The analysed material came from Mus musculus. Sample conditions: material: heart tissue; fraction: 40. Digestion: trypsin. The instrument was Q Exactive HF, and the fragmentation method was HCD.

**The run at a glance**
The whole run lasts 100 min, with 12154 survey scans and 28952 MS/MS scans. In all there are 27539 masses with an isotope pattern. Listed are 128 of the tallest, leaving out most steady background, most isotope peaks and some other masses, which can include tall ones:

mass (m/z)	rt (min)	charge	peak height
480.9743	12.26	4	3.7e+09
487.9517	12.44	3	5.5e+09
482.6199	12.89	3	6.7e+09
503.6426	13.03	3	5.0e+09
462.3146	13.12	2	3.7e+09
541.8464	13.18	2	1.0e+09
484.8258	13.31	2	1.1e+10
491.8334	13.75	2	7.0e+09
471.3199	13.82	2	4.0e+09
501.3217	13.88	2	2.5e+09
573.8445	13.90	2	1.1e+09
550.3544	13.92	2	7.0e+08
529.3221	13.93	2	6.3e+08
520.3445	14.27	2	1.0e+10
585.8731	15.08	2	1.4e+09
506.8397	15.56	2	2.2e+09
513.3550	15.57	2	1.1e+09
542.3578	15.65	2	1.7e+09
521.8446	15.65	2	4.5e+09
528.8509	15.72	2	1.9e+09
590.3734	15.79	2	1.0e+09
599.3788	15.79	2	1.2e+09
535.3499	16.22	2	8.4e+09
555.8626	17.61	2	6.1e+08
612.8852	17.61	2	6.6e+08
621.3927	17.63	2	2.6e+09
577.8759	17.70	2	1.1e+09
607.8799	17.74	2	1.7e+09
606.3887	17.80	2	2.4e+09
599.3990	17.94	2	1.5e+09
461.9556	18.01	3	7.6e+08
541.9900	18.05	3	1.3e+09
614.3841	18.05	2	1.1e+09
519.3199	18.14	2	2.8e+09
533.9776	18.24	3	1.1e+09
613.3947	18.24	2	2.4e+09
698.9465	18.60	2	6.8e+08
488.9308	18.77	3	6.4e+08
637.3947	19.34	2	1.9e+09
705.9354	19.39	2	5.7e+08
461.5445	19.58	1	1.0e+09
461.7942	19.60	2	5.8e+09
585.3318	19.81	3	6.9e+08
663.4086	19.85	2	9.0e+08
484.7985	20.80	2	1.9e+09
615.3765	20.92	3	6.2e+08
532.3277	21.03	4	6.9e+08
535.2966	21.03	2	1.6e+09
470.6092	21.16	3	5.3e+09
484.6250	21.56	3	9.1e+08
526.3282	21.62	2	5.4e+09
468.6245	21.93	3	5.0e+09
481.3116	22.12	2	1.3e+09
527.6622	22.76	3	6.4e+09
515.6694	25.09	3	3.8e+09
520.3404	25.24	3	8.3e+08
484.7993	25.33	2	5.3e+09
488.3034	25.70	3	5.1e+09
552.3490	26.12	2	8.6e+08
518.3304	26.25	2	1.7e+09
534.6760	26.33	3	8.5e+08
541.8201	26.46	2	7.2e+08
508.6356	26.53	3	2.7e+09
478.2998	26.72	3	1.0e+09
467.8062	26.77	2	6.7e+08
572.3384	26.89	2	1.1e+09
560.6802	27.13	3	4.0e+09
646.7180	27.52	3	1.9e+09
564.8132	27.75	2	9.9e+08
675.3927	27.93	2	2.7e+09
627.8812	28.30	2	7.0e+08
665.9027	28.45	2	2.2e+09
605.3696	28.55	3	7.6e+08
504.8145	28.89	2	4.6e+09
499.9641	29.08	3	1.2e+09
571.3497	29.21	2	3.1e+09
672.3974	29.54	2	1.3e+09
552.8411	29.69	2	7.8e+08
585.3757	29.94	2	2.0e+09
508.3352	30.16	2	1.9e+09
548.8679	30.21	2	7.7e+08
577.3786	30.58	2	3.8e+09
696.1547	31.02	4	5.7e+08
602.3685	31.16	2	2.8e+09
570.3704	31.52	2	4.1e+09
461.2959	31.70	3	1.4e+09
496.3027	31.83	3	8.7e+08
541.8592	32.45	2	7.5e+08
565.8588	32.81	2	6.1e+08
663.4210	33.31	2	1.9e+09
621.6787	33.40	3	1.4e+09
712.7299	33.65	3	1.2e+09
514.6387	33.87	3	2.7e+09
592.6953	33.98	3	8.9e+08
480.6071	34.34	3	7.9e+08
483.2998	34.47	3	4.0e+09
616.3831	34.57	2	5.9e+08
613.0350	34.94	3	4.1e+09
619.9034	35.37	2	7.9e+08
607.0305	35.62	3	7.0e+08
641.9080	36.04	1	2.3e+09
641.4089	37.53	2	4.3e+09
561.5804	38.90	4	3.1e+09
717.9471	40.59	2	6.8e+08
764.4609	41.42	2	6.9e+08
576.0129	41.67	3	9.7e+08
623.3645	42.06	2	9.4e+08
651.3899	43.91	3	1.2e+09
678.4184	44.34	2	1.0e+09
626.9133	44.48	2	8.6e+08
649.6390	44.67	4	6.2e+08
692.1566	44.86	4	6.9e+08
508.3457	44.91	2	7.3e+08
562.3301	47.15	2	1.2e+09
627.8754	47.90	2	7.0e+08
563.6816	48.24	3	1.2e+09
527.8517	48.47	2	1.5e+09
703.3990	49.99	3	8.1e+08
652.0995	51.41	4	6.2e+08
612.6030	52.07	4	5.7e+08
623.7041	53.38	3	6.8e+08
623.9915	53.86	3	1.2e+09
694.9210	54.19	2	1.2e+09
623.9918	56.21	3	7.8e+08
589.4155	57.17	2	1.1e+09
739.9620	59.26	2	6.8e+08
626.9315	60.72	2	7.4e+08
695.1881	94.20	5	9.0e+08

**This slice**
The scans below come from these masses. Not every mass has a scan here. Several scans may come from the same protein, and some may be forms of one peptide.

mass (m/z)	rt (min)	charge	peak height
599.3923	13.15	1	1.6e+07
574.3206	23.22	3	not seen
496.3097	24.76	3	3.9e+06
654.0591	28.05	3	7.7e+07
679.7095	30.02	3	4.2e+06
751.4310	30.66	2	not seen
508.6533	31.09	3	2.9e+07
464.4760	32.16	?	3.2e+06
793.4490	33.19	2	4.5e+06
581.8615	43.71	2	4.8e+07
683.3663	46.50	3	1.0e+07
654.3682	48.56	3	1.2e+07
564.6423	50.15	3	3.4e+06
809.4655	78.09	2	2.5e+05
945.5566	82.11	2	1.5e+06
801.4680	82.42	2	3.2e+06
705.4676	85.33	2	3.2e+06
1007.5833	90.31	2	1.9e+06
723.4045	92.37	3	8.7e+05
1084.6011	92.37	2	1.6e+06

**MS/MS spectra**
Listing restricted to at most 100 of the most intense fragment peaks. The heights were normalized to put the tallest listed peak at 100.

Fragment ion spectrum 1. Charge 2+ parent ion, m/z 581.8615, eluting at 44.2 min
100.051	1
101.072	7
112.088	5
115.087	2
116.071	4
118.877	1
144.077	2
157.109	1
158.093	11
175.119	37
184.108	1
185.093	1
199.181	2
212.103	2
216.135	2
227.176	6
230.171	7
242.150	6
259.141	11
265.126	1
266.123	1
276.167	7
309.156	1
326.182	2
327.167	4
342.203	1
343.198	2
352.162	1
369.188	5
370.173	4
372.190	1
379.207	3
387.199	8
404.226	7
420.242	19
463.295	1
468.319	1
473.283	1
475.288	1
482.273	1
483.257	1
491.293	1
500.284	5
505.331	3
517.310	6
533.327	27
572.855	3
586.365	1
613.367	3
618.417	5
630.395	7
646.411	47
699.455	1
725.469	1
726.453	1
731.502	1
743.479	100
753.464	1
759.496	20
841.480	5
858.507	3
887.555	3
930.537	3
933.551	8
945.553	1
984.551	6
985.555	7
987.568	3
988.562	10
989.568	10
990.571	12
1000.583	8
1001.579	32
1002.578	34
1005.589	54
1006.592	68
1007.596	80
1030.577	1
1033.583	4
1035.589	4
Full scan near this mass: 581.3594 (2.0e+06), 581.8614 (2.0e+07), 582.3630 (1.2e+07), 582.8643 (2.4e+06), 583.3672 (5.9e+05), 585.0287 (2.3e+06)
Peaks accounted for: {"175.12": "y1", "276.17": "y2", "404.23": "y3", "517.31": "y4", "630.40": "y5", "743.48": "y6", "420.24": "b1", "533.33": "b2", "646.41": "b3", "759.50": "b4", "887.56": "b5", "157.11": "y1-H2O", "158.09": "y1-NH3", "259.14": "y2-NH3", "387.20": "y3-NH3", "500.28": "y4-NH3", "613.37": "y5-NH3", "725.47": "y6-H2O", "726.45": "y6-NH3", "505.33": "a2", "618.42": "a3", "731.50": "a4", "572.86": "precursor-H2O++", "199.18": "int LL-CO", "227.18": "int LL", "242.15": "int LQ", "343.20": "int LQT", "468.32": "int LLLQ", "101.07": "imm. Q", "112.09": "imm. R-NH3"}
Candidate sequences:
* [+304.2071]-DLLLQTR | 0.99

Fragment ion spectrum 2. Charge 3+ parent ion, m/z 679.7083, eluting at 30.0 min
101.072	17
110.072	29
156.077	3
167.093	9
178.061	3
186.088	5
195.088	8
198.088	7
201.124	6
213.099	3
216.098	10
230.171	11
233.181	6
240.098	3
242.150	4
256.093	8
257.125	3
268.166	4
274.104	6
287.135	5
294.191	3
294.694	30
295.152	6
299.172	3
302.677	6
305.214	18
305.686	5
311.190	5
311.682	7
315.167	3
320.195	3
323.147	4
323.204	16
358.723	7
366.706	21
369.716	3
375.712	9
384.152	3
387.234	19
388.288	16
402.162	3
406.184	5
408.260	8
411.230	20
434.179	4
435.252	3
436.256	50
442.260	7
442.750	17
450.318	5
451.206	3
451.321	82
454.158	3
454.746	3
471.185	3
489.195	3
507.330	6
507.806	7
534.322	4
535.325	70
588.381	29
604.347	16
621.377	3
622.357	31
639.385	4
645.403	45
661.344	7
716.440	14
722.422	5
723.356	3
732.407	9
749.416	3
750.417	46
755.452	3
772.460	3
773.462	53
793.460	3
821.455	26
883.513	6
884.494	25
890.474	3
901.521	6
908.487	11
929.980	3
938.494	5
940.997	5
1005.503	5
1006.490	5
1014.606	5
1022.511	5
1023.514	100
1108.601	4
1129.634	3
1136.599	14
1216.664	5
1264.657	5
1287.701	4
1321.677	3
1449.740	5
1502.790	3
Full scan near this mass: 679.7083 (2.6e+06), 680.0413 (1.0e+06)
Peaks accounted for: {"451.32": "y1", "588.38": "y2", "294.69": "y2++", "645.40": "y3", "323.20": "y3++", "716.44": "y4", "358.72": "y4++", "773.46": "y5", "387.23": "y5++", "901.52": "y6", "1014.61": "y7", "507.81": "y7++", "1129.63": "y8", "1216.66": "y9", "1287.70": "y10", "1502.79": "y12", "436.26": "b1", "535.33": "b2", "622.36": "b3", "750.42": "b4", "821.46": "b5", "908.49": "b6", "1023.51": "b7", "1136.60": "b8", "1264.66": "b9", "1321.68": "b10", "1449.74": "b12", "884.49": "y6-NH3", "442.75": "y6-NH3++", "604.35": "b3-H2O", "732.41": "b4-H2O", "890.47": "b6-H2O", "1005.50": "b7-H2O", "1006.49": "b7-NH3", "408.26": "a1", "507.33": "a2", "722.42": "a4", "793.46": "a5", "1108.60": "a8", "167.09": "int GH-CO", "186.09": "int QG", "195.09": "int GH", "198.09": "int SQ-H2O", "216.10": "int SQ", "242.15": "int IQ", "256.09": "int ASD-H2O", "257.13": "int QGA", "274.10": "int ASD", "287.14": "int SQA", "299.17": "int IQG", "315.17": "int VSQ", "323.15": "int GAGH", "402.16": "int QASD", "101.07": "imm. Q", "110.07": "imm. H", "305.21": "cleaved tag"}
Candidate sequences:
* [+304.2071]-MVSQASDIQGAGHK[+304.2071] | 0.99

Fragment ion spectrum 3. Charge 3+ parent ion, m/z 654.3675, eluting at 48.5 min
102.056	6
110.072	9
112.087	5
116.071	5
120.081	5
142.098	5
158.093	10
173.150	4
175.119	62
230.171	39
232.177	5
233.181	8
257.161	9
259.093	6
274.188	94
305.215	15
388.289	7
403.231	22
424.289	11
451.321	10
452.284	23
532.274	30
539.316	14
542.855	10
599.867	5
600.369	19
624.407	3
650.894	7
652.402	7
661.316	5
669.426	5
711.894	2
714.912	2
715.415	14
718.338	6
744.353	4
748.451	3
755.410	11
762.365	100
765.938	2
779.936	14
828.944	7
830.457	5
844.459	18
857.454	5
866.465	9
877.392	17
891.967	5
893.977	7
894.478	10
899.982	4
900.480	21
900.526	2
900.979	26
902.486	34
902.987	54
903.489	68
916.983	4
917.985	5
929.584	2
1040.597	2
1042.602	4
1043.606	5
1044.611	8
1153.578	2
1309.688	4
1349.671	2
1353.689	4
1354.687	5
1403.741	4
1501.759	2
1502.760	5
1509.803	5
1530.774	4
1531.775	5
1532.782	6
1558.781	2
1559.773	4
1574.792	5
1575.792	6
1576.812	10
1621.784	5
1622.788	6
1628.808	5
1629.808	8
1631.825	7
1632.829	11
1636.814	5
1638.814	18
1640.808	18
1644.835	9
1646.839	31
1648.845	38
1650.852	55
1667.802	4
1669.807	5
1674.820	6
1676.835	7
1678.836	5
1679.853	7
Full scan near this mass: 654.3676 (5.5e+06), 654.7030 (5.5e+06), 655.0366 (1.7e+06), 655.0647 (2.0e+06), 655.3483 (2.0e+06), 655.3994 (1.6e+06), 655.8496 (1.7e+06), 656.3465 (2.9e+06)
Peaks accounted for: {"175.12": "y1", "274.19": "y2", "403.23": "y3", "532.27": "y4", "661.32": "y5", "762.37": "y6", "877.39": "y7", "1309.69": "y8", "711.89": "y9++", "1509.80": "y10", "755.41": "y10++", "452.28": "b1", "539.32": "b2", "652.40": "b3", "542.86": "b4++", "600.37": "b5++", "650.89": "b6++", "715.42": "b7++", "779.94": "b8++", "844.46": "b9++", "158.09": "y1-NH3", "257.16": "y2-NH3", "744.35": "y6-H2O", "424.29": "a1", "624.41": "a3", "259.09": "int EE", "748.45": "int SLK[+304.2071]D", "102.06": "imm. E", "112.09": "imm. R-NH3", "120.08": "imm. F", "305.22": "cleaved tag"}
Candidate sequences:
* [+304.2071]-FSLK[+304.2071]DTEEEVR | 0.99

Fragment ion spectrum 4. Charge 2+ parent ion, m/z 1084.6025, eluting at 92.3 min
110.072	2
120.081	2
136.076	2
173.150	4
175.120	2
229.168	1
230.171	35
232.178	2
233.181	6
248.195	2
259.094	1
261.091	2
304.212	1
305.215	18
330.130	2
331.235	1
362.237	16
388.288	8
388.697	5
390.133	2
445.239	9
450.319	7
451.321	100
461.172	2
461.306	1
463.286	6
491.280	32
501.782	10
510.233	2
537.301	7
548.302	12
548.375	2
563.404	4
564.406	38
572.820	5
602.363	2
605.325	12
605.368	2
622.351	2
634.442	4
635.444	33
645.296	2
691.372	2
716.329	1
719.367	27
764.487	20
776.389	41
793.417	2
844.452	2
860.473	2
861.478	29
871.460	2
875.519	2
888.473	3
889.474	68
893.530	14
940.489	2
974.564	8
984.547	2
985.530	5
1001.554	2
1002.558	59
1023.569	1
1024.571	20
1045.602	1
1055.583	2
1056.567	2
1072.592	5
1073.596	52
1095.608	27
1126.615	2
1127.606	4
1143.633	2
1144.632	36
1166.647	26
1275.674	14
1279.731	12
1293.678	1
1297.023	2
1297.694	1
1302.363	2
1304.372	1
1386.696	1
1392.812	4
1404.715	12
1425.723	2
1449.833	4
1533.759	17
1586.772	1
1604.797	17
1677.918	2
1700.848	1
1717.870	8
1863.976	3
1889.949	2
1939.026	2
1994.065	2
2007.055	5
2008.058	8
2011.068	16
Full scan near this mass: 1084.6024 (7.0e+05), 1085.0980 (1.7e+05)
Peaks accounted for: {"451.32": "y1", "564.41": "y2", "635.44": "y3", "764.49": "y4", "893.53": "y5", "1024.57": "y6", "1095.61": "y7", "1166.65": "y8", "1279.73": "y9", "1392.81": "y10", "1449.83": "y11", "1677.92": "y14", "362.24": "b1", "491.28": "b2", "548.30": "b3", "605.33": "b4", "719.37": "b5", "776.39": "b6", "889.47": "b7", "1002.56": "b8", "1073.60": "b9", "1144.63": "b10", "1275.67": "b11", "1404.72": "b12", "1533.76": "b13", "1604.80": "b14", "1717.87": "b15", "875.52": "y5-H2O", "871.46": "b7-H2O", "984.55": "b8-H2O", "985.53": "b8-NH3", "1055.58": "b9-H2O", "1056.57": "b9-NH3", "1126.62": "b10-H2O", "1127.61": "b10-NH3", "1386.70": "b12-H2O", "1586.77": "b14-H2O", "1700.85": "b15-NH3", "463.29": "a2", "691.37": "a5", "861.48": "a7", "974.56": "a8", "1045.60": "a9", "259.09": "int EE", "261.09": "int ME", "330.13": "int EEA", "390.13": "int MEE", "461.17": "int AMEE", "305.22": "cleaved tag"}
Candidate sequences:
* [+304.2071]-GEGGNGLLAAMEEAIK[+304.2071] | 0.99

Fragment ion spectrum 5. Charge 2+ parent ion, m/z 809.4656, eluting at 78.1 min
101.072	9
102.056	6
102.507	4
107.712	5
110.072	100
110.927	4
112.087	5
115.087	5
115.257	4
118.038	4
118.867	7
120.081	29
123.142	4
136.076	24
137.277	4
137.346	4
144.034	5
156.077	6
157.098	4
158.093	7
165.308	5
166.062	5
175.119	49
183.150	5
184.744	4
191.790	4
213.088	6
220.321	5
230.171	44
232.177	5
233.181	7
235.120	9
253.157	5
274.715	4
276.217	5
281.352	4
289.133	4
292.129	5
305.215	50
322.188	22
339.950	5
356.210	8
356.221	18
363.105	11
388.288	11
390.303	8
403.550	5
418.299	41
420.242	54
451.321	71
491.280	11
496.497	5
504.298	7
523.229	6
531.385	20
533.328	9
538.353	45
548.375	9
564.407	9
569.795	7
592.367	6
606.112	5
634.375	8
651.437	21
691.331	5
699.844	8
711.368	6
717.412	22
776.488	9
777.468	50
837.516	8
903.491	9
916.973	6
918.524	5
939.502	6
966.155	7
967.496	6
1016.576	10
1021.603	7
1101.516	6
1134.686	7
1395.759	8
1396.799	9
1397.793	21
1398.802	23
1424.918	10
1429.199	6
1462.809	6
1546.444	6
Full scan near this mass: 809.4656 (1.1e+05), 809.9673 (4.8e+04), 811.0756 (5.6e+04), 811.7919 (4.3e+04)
Peaks accounted for: {"451.32": "y1", "538.35": "y2", "651.44": "y3", "837.52": "y4", "420.24": "b1", "533.33": "b2", "634.38": "b3", "967.50": "b5", "1021.60": "y6-CH4SO", "1134.69": "y7-CH4SO", "717.41": "b4-CH4SO", "903.49": "b5-CH4SO", "1016.58": "b6-CH4SO", "777.47": "precursor-CH4SO++", "305.22": "cleaved tag"}
Candidate sequences:
* [+304.2071]-DITM[+15.9949]WLSK[+304.2071] | 0.99

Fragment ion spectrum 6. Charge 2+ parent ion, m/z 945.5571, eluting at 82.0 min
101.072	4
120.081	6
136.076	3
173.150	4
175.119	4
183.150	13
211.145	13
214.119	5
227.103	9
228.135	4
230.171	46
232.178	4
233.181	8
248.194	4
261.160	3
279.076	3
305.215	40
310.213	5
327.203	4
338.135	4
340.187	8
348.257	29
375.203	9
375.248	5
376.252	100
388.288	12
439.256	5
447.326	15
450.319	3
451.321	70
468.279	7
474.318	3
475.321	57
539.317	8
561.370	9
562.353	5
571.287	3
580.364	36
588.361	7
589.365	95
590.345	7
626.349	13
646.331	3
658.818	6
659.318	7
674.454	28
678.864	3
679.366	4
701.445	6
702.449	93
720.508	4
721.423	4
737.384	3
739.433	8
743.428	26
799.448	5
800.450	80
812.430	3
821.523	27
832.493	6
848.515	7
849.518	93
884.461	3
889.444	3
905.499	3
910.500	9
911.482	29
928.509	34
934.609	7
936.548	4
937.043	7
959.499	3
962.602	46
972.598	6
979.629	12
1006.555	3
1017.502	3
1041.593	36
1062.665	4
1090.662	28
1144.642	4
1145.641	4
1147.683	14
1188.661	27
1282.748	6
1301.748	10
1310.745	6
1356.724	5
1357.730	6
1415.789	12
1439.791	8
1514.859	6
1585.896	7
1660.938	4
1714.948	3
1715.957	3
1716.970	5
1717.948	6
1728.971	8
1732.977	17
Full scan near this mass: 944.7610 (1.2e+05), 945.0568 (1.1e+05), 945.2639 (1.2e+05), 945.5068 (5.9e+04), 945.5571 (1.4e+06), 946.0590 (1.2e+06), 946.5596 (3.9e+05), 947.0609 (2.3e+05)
Peaks accounted for: {"451.32": "y1", "580.36": "y2", "743.43": "y3", "800.45": "y4", "928.51": "y5", "1041.59": "y6", "1188.66": "y7", "1301.75": "y8", "1415.79": "y9", "1514.86": "y10", "376.25": "b1", "475.32": "b2", "589.37": "b3", "702.45": "b4", "849.52": "b5", "962.60": "b6", "1090.66": "b7", "1147.68": "b8", "1310.75": "b9", "1439.79": "b10", "562.35": "y2-H2O", "910.50": "y5-H2O", "911.48": "y5-NH3", "832.49": "b5-NH3", "348.26": "a1", "447.33": "a2", "561.37": "a3", "674.45": "a4", "821.52": "a5", "934.61": "a6", "1062.67": "a7", "1282.75": "a9", "936.55": "precursor-H2O++", "937.04": "precursor-NH3++", "214.12": "int VN", "228.14": "int NL", "261.16": "int LF", "327.20": "int VNL", "375.20": "int NLF", "101.07": "imm. Q", "120.08": "imm. F", "136.08": "imm. Y", "305.22": "cleaved tag"}
Candidate sequences:
* [+304.2071]-AVNLFLQGYEK[+304.2071] | 0.99

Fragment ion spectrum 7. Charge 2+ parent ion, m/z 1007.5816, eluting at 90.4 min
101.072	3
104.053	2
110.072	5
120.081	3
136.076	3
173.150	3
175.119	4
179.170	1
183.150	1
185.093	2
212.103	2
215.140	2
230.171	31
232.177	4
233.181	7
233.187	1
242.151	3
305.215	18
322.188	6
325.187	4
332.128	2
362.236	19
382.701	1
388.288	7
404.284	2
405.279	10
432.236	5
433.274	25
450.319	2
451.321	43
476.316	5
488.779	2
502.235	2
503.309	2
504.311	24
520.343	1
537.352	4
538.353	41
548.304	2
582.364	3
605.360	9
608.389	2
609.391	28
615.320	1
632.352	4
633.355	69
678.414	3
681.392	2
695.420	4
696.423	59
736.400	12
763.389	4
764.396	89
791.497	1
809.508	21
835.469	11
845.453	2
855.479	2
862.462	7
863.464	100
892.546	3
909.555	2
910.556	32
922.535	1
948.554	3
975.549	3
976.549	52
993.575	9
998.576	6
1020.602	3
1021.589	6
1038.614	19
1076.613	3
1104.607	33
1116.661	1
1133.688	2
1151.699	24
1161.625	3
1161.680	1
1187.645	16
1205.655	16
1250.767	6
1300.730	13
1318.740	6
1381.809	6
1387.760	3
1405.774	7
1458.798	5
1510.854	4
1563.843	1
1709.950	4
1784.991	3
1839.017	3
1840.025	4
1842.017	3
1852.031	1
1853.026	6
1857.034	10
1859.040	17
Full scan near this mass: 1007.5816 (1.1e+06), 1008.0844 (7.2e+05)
Peaks accounted for: {"451.32": "y1", "538.35": "y2", "609.39": "y3", "696.42": "y4", "809.51": "y5", "910.56": "y6", "1038.61": "y7", "1151.70": "y8", "1250.77": "y9", "1381.81": "y10", "1510.85": "y11", "362.24": "b1", "433.27": "b2", "504.31": "b3", "633.36": "b4", "764.40": "b5", "863.46": "b6", "976.55": "b7", "1104.61": "b8", "1205.66": "b9", "1318.74": "b10", "1405.77": "b11", "1563.84": "b13", "520.34": "y2-H2O", "678.41": "y4-H2O", "791.50": "y5-H2O", "892.55": "y6-H2O", "1020.60": "y7-H2O", "1021.59": "y7-NH3", "1133.69": "y8-H2O", "845.45": "b6-H2O", "1187.65": "b9-H2O", "1300.73": "b10-H2O", "1387.76": "b11-H2O", "1458.80": "b12-H2O", "405.28": "a2", "476.32": "a3", "605.36": "a4", "736.40": "a5", "835.47": "a6", "948.55": "a7", "1076.61": "a8", "998.58": "precursor-H2O++", "215.14": "int TI", "242.15": "int LQ", "332.13": "int AEM", "101.07": "imm. Q", "104.05": "imm. M", "305.22": "cleaved tag"}
Candidate sequences:
* [+304.2071]-GAAEMVLQTISASK[+304.2071] | 0.99

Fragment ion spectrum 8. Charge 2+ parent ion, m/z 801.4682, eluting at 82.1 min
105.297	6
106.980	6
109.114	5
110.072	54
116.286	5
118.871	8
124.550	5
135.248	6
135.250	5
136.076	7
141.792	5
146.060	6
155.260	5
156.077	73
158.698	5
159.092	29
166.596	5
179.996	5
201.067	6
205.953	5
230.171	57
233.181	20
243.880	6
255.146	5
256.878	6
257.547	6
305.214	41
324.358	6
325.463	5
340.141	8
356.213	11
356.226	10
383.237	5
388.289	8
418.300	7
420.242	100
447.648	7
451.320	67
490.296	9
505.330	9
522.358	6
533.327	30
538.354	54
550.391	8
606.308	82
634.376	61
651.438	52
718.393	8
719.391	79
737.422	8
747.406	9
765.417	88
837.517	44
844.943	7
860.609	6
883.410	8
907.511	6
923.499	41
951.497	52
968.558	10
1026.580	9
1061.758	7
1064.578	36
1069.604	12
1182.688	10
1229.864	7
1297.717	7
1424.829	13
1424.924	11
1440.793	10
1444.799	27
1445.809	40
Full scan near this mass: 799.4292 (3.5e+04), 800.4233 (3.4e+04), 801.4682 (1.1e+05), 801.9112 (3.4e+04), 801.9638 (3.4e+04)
Against scan 5, this peptide measures about 15.99 Da lighter. Recurring here: scan 5's b1, b2, b3, y1, y2, y3 and y4. Moved by the same mass: scan 5's b5 to 951.50.
Peaks accounted for: {"451.32": "y1", "538.35": "y2", "651.44": "y3", "837.52": "y4", "968.56": "y5", "1069.60": "y6", "1182.69": "y7", "420.24": "b1", "533.33": "b2", "634.38": "b3", "765.42": "b4", "951.50": "b5", "1064.58": "b6", "747.41": "b4-H2O", "505.33": "a2", "737.42": "a4", "923.50": "a5", "159.09": "imm. W", "305.21": "cleaved tag"}
Candidate sequences:
* [+304.2071]-DITMWLSK[+304.2071] | 0.99

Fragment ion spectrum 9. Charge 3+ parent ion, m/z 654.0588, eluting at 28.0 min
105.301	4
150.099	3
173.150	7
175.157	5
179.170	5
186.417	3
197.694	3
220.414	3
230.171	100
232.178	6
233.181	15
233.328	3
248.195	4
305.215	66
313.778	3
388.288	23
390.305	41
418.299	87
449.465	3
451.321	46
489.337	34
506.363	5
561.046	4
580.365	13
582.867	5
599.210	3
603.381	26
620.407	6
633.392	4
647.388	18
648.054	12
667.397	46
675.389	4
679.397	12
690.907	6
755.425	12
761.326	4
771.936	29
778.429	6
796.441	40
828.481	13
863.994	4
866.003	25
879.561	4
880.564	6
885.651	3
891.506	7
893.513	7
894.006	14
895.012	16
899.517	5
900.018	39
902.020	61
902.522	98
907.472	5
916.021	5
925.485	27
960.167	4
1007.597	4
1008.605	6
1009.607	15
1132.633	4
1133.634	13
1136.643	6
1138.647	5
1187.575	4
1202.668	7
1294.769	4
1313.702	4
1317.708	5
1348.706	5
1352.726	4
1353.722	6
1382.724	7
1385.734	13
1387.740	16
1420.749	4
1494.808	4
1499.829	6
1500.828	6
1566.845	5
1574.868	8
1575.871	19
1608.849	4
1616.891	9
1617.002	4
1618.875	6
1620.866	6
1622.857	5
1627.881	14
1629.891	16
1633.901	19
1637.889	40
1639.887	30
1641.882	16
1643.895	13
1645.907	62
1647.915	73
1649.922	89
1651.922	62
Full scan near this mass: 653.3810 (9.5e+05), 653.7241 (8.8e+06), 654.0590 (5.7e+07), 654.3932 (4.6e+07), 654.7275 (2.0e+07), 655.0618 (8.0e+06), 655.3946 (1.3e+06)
Peaks accounted for: {"451.32": "y1", "580.37": "y2", "667.40": "y3", "796.44": "y4", "925.49": "y5", "679.40": "y6++", "771.94": "y8++", "418.30": "b1", "489.34": "b2", "603.38": "b3", "582.87": "b5++", "647.39": "b6++", "690.91": "b7++", "755.43": "b8++", "778.43": "y4-H2O", "907.47": "y5-H2O", "390.31": "a1", "648.05": "precursor-H2O+++", "305.22": "cleaved tag"}
Candidate sequences:
* [+304.2071]-LANK[+304.2071]EESEK[+304.2071] | 0.99

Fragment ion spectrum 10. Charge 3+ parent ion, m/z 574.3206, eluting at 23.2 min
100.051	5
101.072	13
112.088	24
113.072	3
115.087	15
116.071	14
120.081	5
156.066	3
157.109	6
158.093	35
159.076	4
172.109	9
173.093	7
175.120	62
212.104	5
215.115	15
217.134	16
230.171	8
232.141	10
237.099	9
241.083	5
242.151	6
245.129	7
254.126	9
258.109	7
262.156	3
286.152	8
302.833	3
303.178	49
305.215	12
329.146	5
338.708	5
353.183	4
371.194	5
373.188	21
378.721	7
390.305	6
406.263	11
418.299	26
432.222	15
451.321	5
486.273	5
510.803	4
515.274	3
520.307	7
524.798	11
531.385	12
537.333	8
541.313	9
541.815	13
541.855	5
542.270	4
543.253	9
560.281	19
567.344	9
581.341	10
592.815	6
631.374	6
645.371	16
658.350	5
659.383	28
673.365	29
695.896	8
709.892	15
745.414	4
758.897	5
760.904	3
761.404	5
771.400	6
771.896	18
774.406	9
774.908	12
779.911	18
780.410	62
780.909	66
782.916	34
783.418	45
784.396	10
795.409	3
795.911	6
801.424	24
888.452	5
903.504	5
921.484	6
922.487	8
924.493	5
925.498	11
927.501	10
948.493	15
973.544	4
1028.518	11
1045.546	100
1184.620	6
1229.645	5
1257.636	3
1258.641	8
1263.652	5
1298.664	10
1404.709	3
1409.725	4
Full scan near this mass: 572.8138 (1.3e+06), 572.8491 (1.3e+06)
Peaks accounted for: {"175.12": "y1", "232.14": "y2", "303.18": "y3", "432.22": "y4", "560.28": "y5", "673.37": "y6", "801.42": "y7", "948.49": "y8", "1045.55": "y9", "658.35": "y11++", "406.26": "b1", "520.31": "b2", "338.71": "b3++", "524.80": "b6++", "581.34": "b7++", "645.37": "b8++", "709.89": "b9++", "745.41": "b10++", "157.11": "y1-H2O", "158.09": "y1-NH3", "215.12": "y2-NH3", "286.15": "y3-NH3", "542.27": "y5-H2O", "543.25": "y5-NH3", "783.42": "y7-H2O", "784.40": "y7-NH3", "1028.52": "y9-NH3", "1184.62": "y10-NH3", "592.82": "y10-NH3++", "1298.66": "y11-NH3", "659.38": "b3-NH3", "378.72": "b4-NH3++", "903.50": "b5-NH3", "217.13": "int PF-CO", "242.15": "int QL", "245.13": "int PF", "258.11": "int QE", "329.15": "int QEA", "353.18": "int LQE-H2O", "371.19": "int LQE", "373.19": "int PFQ", "486.27": "int PFQL", "515.27": "int NRPF", "101.07": "imm. Q", "112.09": "imm. R-NH3", "120.08": "imm. F", "305.22": "cleaved tag"}
Candidate sequences:
* [+304.2071]-TNRPFQLQEAGR | 0.99

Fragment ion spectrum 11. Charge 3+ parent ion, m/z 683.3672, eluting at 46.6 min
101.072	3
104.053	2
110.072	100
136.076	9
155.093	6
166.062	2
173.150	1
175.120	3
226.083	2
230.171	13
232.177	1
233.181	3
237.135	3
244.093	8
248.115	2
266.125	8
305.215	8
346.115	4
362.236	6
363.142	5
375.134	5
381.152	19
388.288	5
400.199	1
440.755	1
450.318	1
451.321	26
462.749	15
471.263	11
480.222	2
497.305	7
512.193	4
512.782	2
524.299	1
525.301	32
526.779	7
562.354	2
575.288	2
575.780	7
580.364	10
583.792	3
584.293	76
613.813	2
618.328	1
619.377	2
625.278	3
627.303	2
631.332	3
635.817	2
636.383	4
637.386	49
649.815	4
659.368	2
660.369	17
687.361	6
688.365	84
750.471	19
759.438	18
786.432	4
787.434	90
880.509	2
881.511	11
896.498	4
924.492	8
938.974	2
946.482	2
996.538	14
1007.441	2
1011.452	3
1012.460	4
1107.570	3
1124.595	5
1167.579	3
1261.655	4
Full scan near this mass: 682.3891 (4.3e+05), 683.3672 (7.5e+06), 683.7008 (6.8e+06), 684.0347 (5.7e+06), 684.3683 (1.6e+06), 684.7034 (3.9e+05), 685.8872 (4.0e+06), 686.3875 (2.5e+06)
Peaks accounted for: {"451.32": "y1", "580.36": "y2", "637.39": "y3", "750.47": "y4", "881.51": "y5", "996.54": "y6", "1124.60": "y7", "1261.66": "y8", "631.33": "y8++", "362.24": "b1", "525.30": "b2", "688.37": "b3", "787.43": "b4", "924.49": "b5", "462.75": "b5++", "526.78": "b6++", "1167.58": "b7", "584.29": "b7++", "649.82": "b8++", "562.35": "y2-H2O", "619.38": "y3-H2O", "1107.57": "y7-NH3", "575.29": "b7-H2O++", "575.78": "b7-NH3++", "497.31": "a2", "660.37": "a3", "759.44": "a4", "896.50": "a5", "237.14": "int VH", "244.09": "int QD", "266.13": "int HQ", "375.13": "int QDM", "381.15": "int HQD", "400.20": "int YVH", "480.22": "int VHQD", "512.19": "int HQDM", "101.07": "imm. Q", "104.05": "imm. M", "110.07": "imm. H", "136.08": "imm. Y", "305.22": "cleaved tag"}
Candidate sequences:
* [+304.2071]-GYYVHQDMLGEK[+304.2071] | 0.99

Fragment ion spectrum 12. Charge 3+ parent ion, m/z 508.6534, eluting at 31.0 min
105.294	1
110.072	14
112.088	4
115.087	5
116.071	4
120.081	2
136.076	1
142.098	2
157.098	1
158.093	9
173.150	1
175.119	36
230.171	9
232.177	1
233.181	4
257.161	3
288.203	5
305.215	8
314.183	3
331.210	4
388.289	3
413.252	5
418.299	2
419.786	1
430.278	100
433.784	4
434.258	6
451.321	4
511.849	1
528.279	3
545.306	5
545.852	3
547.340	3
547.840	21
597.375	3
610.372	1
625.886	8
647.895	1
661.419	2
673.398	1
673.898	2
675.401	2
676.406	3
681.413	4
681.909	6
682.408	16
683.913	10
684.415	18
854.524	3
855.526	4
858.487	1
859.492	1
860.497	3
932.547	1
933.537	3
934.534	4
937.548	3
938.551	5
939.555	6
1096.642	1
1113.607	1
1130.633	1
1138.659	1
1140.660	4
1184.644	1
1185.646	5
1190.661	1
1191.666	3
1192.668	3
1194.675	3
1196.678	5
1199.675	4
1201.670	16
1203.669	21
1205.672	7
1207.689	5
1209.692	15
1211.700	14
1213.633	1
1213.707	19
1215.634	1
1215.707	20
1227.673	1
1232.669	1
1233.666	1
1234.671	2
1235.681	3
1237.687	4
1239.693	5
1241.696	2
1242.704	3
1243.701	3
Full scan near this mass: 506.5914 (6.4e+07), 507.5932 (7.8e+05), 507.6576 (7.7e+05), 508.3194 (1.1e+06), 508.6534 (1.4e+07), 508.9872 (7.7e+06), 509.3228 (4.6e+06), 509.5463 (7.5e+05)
Peaks accounted for: {"175.12": "y1", "331.21": "y3", "430.28": "y4", "545.31": "y5", "545.85": "y7++", "434.26": "b1", "433.78": "b2++", "547.84": "b4++", "597.38": "b5++", "625.89": "b6++", "158.09": "y1-NH3", "257.16": "y2-NH3", "314.18": "y3-NH3", "413.25": "y4-NH3", "528.28": "y5-NH3", "661.42": "int K[+304.2071]LD", "112.09": "imm. R-NH3", "305.22": "cleaved tag"}
Candidate sequences:
* [+304.2071]-EK[+304.2071]LDVGVR | 0.99

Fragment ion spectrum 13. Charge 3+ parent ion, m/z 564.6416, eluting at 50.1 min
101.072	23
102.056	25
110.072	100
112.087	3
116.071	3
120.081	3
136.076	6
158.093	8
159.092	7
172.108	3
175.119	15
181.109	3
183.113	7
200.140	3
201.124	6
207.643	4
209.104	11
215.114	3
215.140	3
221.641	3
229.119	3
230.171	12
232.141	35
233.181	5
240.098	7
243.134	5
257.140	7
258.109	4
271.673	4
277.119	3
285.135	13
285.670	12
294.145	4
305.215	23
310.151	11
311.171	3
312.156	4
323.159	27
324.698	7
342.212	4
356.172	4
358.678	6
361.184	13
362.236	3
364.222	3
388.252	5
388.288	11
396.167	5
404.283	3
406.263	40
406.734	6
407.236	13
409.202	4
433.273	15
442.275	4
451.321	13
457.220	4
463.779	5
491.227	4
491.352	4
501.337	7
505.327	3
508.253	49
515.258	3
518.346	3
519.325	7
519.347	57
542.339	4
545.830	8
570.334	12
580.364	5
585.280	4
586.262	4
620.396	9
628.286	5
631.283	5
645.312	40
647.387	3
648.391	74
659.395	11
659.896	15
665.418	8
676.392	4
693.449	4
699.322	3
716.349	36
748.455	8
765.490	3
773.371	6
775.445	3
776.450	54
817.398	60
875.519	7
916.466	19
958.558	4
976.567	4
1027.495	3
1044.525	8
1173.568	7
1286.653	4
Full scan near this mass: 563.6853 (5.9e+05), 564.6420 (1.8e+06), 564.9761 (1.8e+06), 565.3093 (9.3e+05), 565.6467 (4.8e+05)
Peaks accounted for: {"175.12": "y1", "232.14": "y2", "361.18": "y3", "508.25": "y4", "645.31": "y5", "323.16": "y5++", "716.35": "y6", "358.68": "y6++", "817.40": "y7", "409.20": "y7++", "916.47": "y8", "1044.53": "y9", "1173.57": "y10", "1286.65": "y11", "406.26": "b1", "519.35": "b2", "648.39": "b3", "776.45": "b4", "875.52": "b5", "976.57": "b6", "158.09": "y1-NH3", "215.11": "y2-NH3", "491.23": "y4-NH3", "628.29": "y5-NH3", "699.32": "y6-NH3", "1027.50": "y9-NH3", "501.34": "b2-H2O", "958.56": "b6-H2O", "491.35": "a2", "620.40": "a3", "748.46": "a4", "181.11": "int AH-CO", "183.11": "int VT-H2O", "201.12": "int VT", "209.10": "int AH", "215.14": "int LE-CO", "240.10": "int EQ-H2O", "243.13": "int LE", "257.14": "int HF-CO", "258.11": "int EQ", "277.12": "int FE", "285.14": "int HF", "310.15": "int TAH", "356.17": "int AHF", "457.22": "int TAHF", "101.07": "imm. Q", "102.06": "imm. E", "110.07": "imm. H", "112.09": "imm. R-NH3", "120.08": "imm. F", "305.22": "cleaved tag"}
Candidate sequences:
* [+304.2071]-TLEQVTAHFEGR | 0.99

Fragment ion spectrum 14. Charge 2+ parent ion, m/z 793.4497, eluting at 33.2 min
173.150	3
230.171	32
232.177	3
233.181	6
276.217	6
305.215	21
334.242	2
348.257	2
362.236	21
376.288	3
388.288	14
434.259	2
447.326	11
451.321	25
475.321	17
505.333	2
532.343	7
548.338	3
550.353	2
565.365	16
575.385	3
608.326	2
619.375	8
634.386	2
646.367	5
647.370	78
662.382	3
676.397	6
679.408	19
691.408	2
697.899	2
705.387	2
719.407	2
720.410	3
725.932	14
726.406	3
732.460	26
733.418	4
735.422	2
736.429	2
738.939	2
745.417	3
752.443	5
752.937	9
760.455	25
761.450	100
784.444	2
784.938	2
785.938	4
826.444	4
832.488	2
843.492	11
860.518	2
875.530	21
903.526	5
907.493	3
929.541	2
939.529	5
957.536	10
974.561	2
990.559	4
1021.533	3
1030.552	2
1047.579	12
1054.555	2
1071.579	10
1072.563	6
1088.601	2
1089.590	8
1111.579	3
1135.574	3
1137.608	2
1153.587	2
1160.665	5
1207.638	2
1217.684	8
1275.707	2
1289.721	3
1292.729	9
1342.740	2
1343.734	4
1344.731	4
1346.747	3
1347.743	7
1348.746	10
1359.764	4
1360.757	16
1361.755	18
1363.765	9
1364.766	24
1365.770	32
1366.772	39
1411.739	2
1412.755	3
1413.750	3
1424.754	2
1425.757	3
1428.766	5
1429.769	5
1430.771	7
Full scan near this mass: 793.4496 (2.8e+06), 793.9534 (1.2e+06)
Peaks accounted for: {"451.32": "y1", "565.37": "y2", "679.41": "y3", "826.44": "y4", "939.53": "y5", "1054.56": "y6", "1111.58": "y7", "362.24": "b1", "475.32": "b2", "532.34": "b3", "647.37": "b4", "760.46": "b5", "907.49": "b6", "1021.53": "b7", "1135.57": "b8", "548.34": "y2-NH3", "662.38": "y3-NH3", "875.53": "y5-CH4SO", "990.56": "y6-CH4SO", "1047.58": "y7-CH4SO", "1160.67": "y8-CH4SO", "1207.64": "y8-NH3", "843.49": "b6-CH4SO", "957.54": "b7-CH4SO", "1071.58": "b8-CH4SO", "334.24": "a1", "447.33": "a2", "619.38": "a4", "732.46": "a5", "761.45": "precursor-CH4SO++", "784.44": "precursor-H2O++", "784.94": "precursor-NH3++", "305.22": "cleaved tag"}
Candidate sequences:
* [+304.2071]-GLGDIM[+15.9949]NNK[+304.2071] | 0.99

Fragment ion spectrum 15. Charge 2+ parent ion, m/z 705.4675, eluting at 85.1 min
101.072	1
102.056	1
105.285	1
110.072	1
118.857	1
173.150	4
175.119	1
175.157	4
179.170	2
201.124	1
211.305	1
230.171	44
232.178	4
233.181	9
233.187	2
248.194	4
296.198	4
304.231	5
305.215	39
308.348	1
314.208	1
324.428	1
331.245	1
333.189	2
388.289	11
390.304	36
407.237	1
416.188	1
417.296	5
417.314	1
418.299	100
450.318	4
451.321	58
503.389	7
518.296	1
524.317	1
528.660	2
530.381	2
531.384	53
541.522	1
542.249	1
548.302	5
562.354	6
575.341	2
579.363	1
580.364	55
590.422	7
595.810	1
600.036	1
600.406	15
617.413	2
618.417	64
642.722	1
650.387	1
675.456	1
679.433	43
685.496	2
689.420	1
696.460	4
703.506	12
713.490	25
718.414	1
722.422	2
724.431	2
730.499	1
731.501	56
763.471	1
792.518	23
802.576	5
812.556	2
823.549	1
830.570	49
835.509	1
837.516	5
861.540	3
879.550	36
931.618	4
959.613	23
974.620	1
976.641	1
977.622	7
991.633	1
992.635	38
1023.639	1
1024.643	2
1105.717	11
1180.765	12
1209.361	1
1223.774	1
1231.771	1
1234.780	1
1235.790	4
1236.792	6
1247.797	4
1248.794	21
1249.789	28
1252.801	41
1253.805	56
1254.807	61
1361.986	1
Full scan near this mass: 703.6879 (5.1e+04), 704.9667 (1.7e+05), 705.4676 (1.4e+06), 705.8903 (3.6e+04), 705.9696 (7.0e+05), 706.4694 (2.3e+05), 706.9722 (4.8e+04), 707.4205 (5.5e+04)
Peaks accounted for: {"451.32": "y1", "580.36": "y2", "679.43": "y3", "792.52": "y4", "879.55": "y5", "992.64": "y6", "418.30": "b1", "531.38": "b2", "618.42": "b3", "731.50": "b4", "830.57": "b5", "959.61": "b6", "562.35": "y2-H2O", "861.54": "y5-H2O", "974.62": "y6-H2O", "600.41": "b3-H2O", "713.49": "b4-H2O", "812.56": "b5-H2O", "390.30": "a1", "503.39": "a2", "590.42": "a3", "703.51": "a4", "802.58": "a5", "931.62": "a6", "696.46": "precursor-H2O++", "201.12": "int LS", "296.20": "int LSL-H2O", "314.21": "int LSL", "102.06": "imm. E", "305.22": "cleaved tag"}
Candidate sequences:
* [+304.2071]-LLSLVEK[+304.2071] | 0.95

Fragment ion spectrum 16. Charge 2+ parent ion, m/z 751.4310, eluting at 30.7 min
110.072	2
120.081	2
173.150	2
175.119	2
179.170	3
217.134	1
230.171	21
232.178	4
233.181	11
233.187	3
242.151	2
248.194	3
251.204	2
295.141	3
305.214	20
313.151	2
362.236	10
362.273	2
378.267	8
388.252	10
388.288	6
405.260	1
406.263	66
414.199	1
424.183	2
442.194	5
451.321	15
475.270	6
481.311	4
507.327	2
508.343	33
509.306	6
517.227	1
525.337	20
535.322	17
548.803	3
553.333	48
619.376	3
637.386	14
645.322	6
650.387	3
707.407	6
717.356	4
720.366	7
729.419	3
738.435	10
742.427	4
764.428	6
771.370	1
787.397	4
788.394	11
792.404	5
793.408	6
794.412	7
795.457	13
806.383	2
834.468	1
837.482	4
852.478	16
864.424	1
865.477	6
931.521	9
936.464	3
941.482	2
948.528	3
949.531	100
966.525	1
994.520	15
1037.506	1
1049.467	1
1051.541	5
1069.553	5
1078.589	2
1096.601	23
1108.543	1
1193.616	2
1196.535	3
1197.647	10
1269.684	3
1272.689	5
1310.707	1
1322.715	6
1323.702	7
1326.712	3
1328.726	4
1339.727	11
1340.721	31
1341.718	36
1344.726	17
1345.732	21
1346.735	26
Peaks accounted for: {"451.32": "y1", "508.34": "y2", "637.39": "y3", "738.44": "y4", "795.46": "y5", "852.48": "y6", "949.53": "y7", "475.27": "y7++", "1096.60": "y8", "548.80": "y8++", "406.26": "b1", "553.33": "b2", "650.39": "b3", "707.41": "b4", "764.43": "b5", "865.48": "b6", "994.52": "b7", "1051.54": "b8", "619.38": "y3-H2O", "834.47": "y6-H2O", "931.52": "y7-H2O", "1078.59": "y8-H2O", "535.32": "b2-H2O", "378.27": "a1", "525.34": "a2", "837.48": "a6", "966.53": "a7", "742.43": "precursor-H2O++", "313.15": "int PGGT", "442.19": "int PGGTE", "120.08": "imm. F", "305.21": "cleaved tag"}
Candidate sequences:
* [+304.2071]-TFPGGTEGK[+304.2071] | 0.99

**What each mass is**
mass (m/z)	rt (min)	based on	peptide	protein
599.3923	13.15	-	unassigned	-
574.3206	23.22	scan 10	[+304.2071]-TNRPFQLQEAGR	Adprhl1
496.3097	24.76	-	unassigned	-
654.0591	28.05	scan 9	[+304.2071]-LANK[+304.2071]EESEK[+304.2071]	Ryr2
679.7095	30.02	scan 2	[+304.2071]-MVSQASDIQGAGHK[+304.2071]	Adprhl1
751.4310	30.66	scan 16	[+304.2071]-TFPGGTEGK[+304.2071]	Adprhl1
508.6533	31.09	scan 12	[+304.2071]-EK[+304.2071]LDVGVR	Ryr2
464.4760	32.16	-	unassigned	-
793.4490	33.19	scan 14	[+304.2071]-GLGDIM[+15.9949]NNK[+304.2071]	Ryr2 (or a close relative)
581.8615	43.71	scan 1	[+304.2071]-DLLLQTR	Ryr2
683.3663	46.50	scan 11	[+304.2071]-GYYVHQDMLGEK[+304.2071]	Ndufaf7
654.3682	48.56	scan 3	[+304.2071]-FSLK[+304.2071]DTEEEVR	Ryr2
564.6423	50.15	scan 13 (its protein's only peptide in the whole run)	[+304.2071]-TLEQVTAHFEGR	Slc2a8 (rests on one peptide)
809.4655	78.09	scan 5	[+304.2071]-DITM[+15.9949]WLSK[+304.2071]	Ryr2
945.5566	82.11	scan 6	[+304.2071]-AVNLFLQGYEK[+304.2071]	Ryr2
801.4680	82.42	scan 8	[+304.2071]-DITMWLSK[+304.2071]	Ryr2
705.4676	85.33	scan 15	[+304.2071]-LLSLVEK[+304.2071]	Ryr2 (or a close relative)
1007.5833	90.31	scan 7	[+304.2071]-GAAEMVLQTISASK[+304.2071]	Ryr2
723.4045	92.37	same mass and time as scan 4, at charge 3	[+304.2071]-GEGGNGLLAAMEEAIK[+304.2071]	Ryr2
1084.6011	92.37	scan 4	[+304.2071]-GEGGNGLLAAMEEAIK[+304.2071]	Ryr2

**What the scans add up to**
- Scans 1, 3, 4, 5, 6, 7, 8, 9, 12, 14 and 15: 10 peptides of Ryanodine receptor 2 (Ryr2, E9Q401). These scans cover residues 336-343, 641-647, 1246-1253, 2028-2034, 2144-2152, 2336-2351, 3495-3505, 3615-3625, 3734-3747 and 4214-4222 of its 4966 residues. 2 of the peptides could also come from a close relative.
- Scans 2, 10 and 16: 3 peptides of ADP-ribosylhydrolase like 1 (Adprhl1, A0A0N4SVK8). These scans cover residues 411-422, 916-924 and 1186-1199 of its 1697 residues.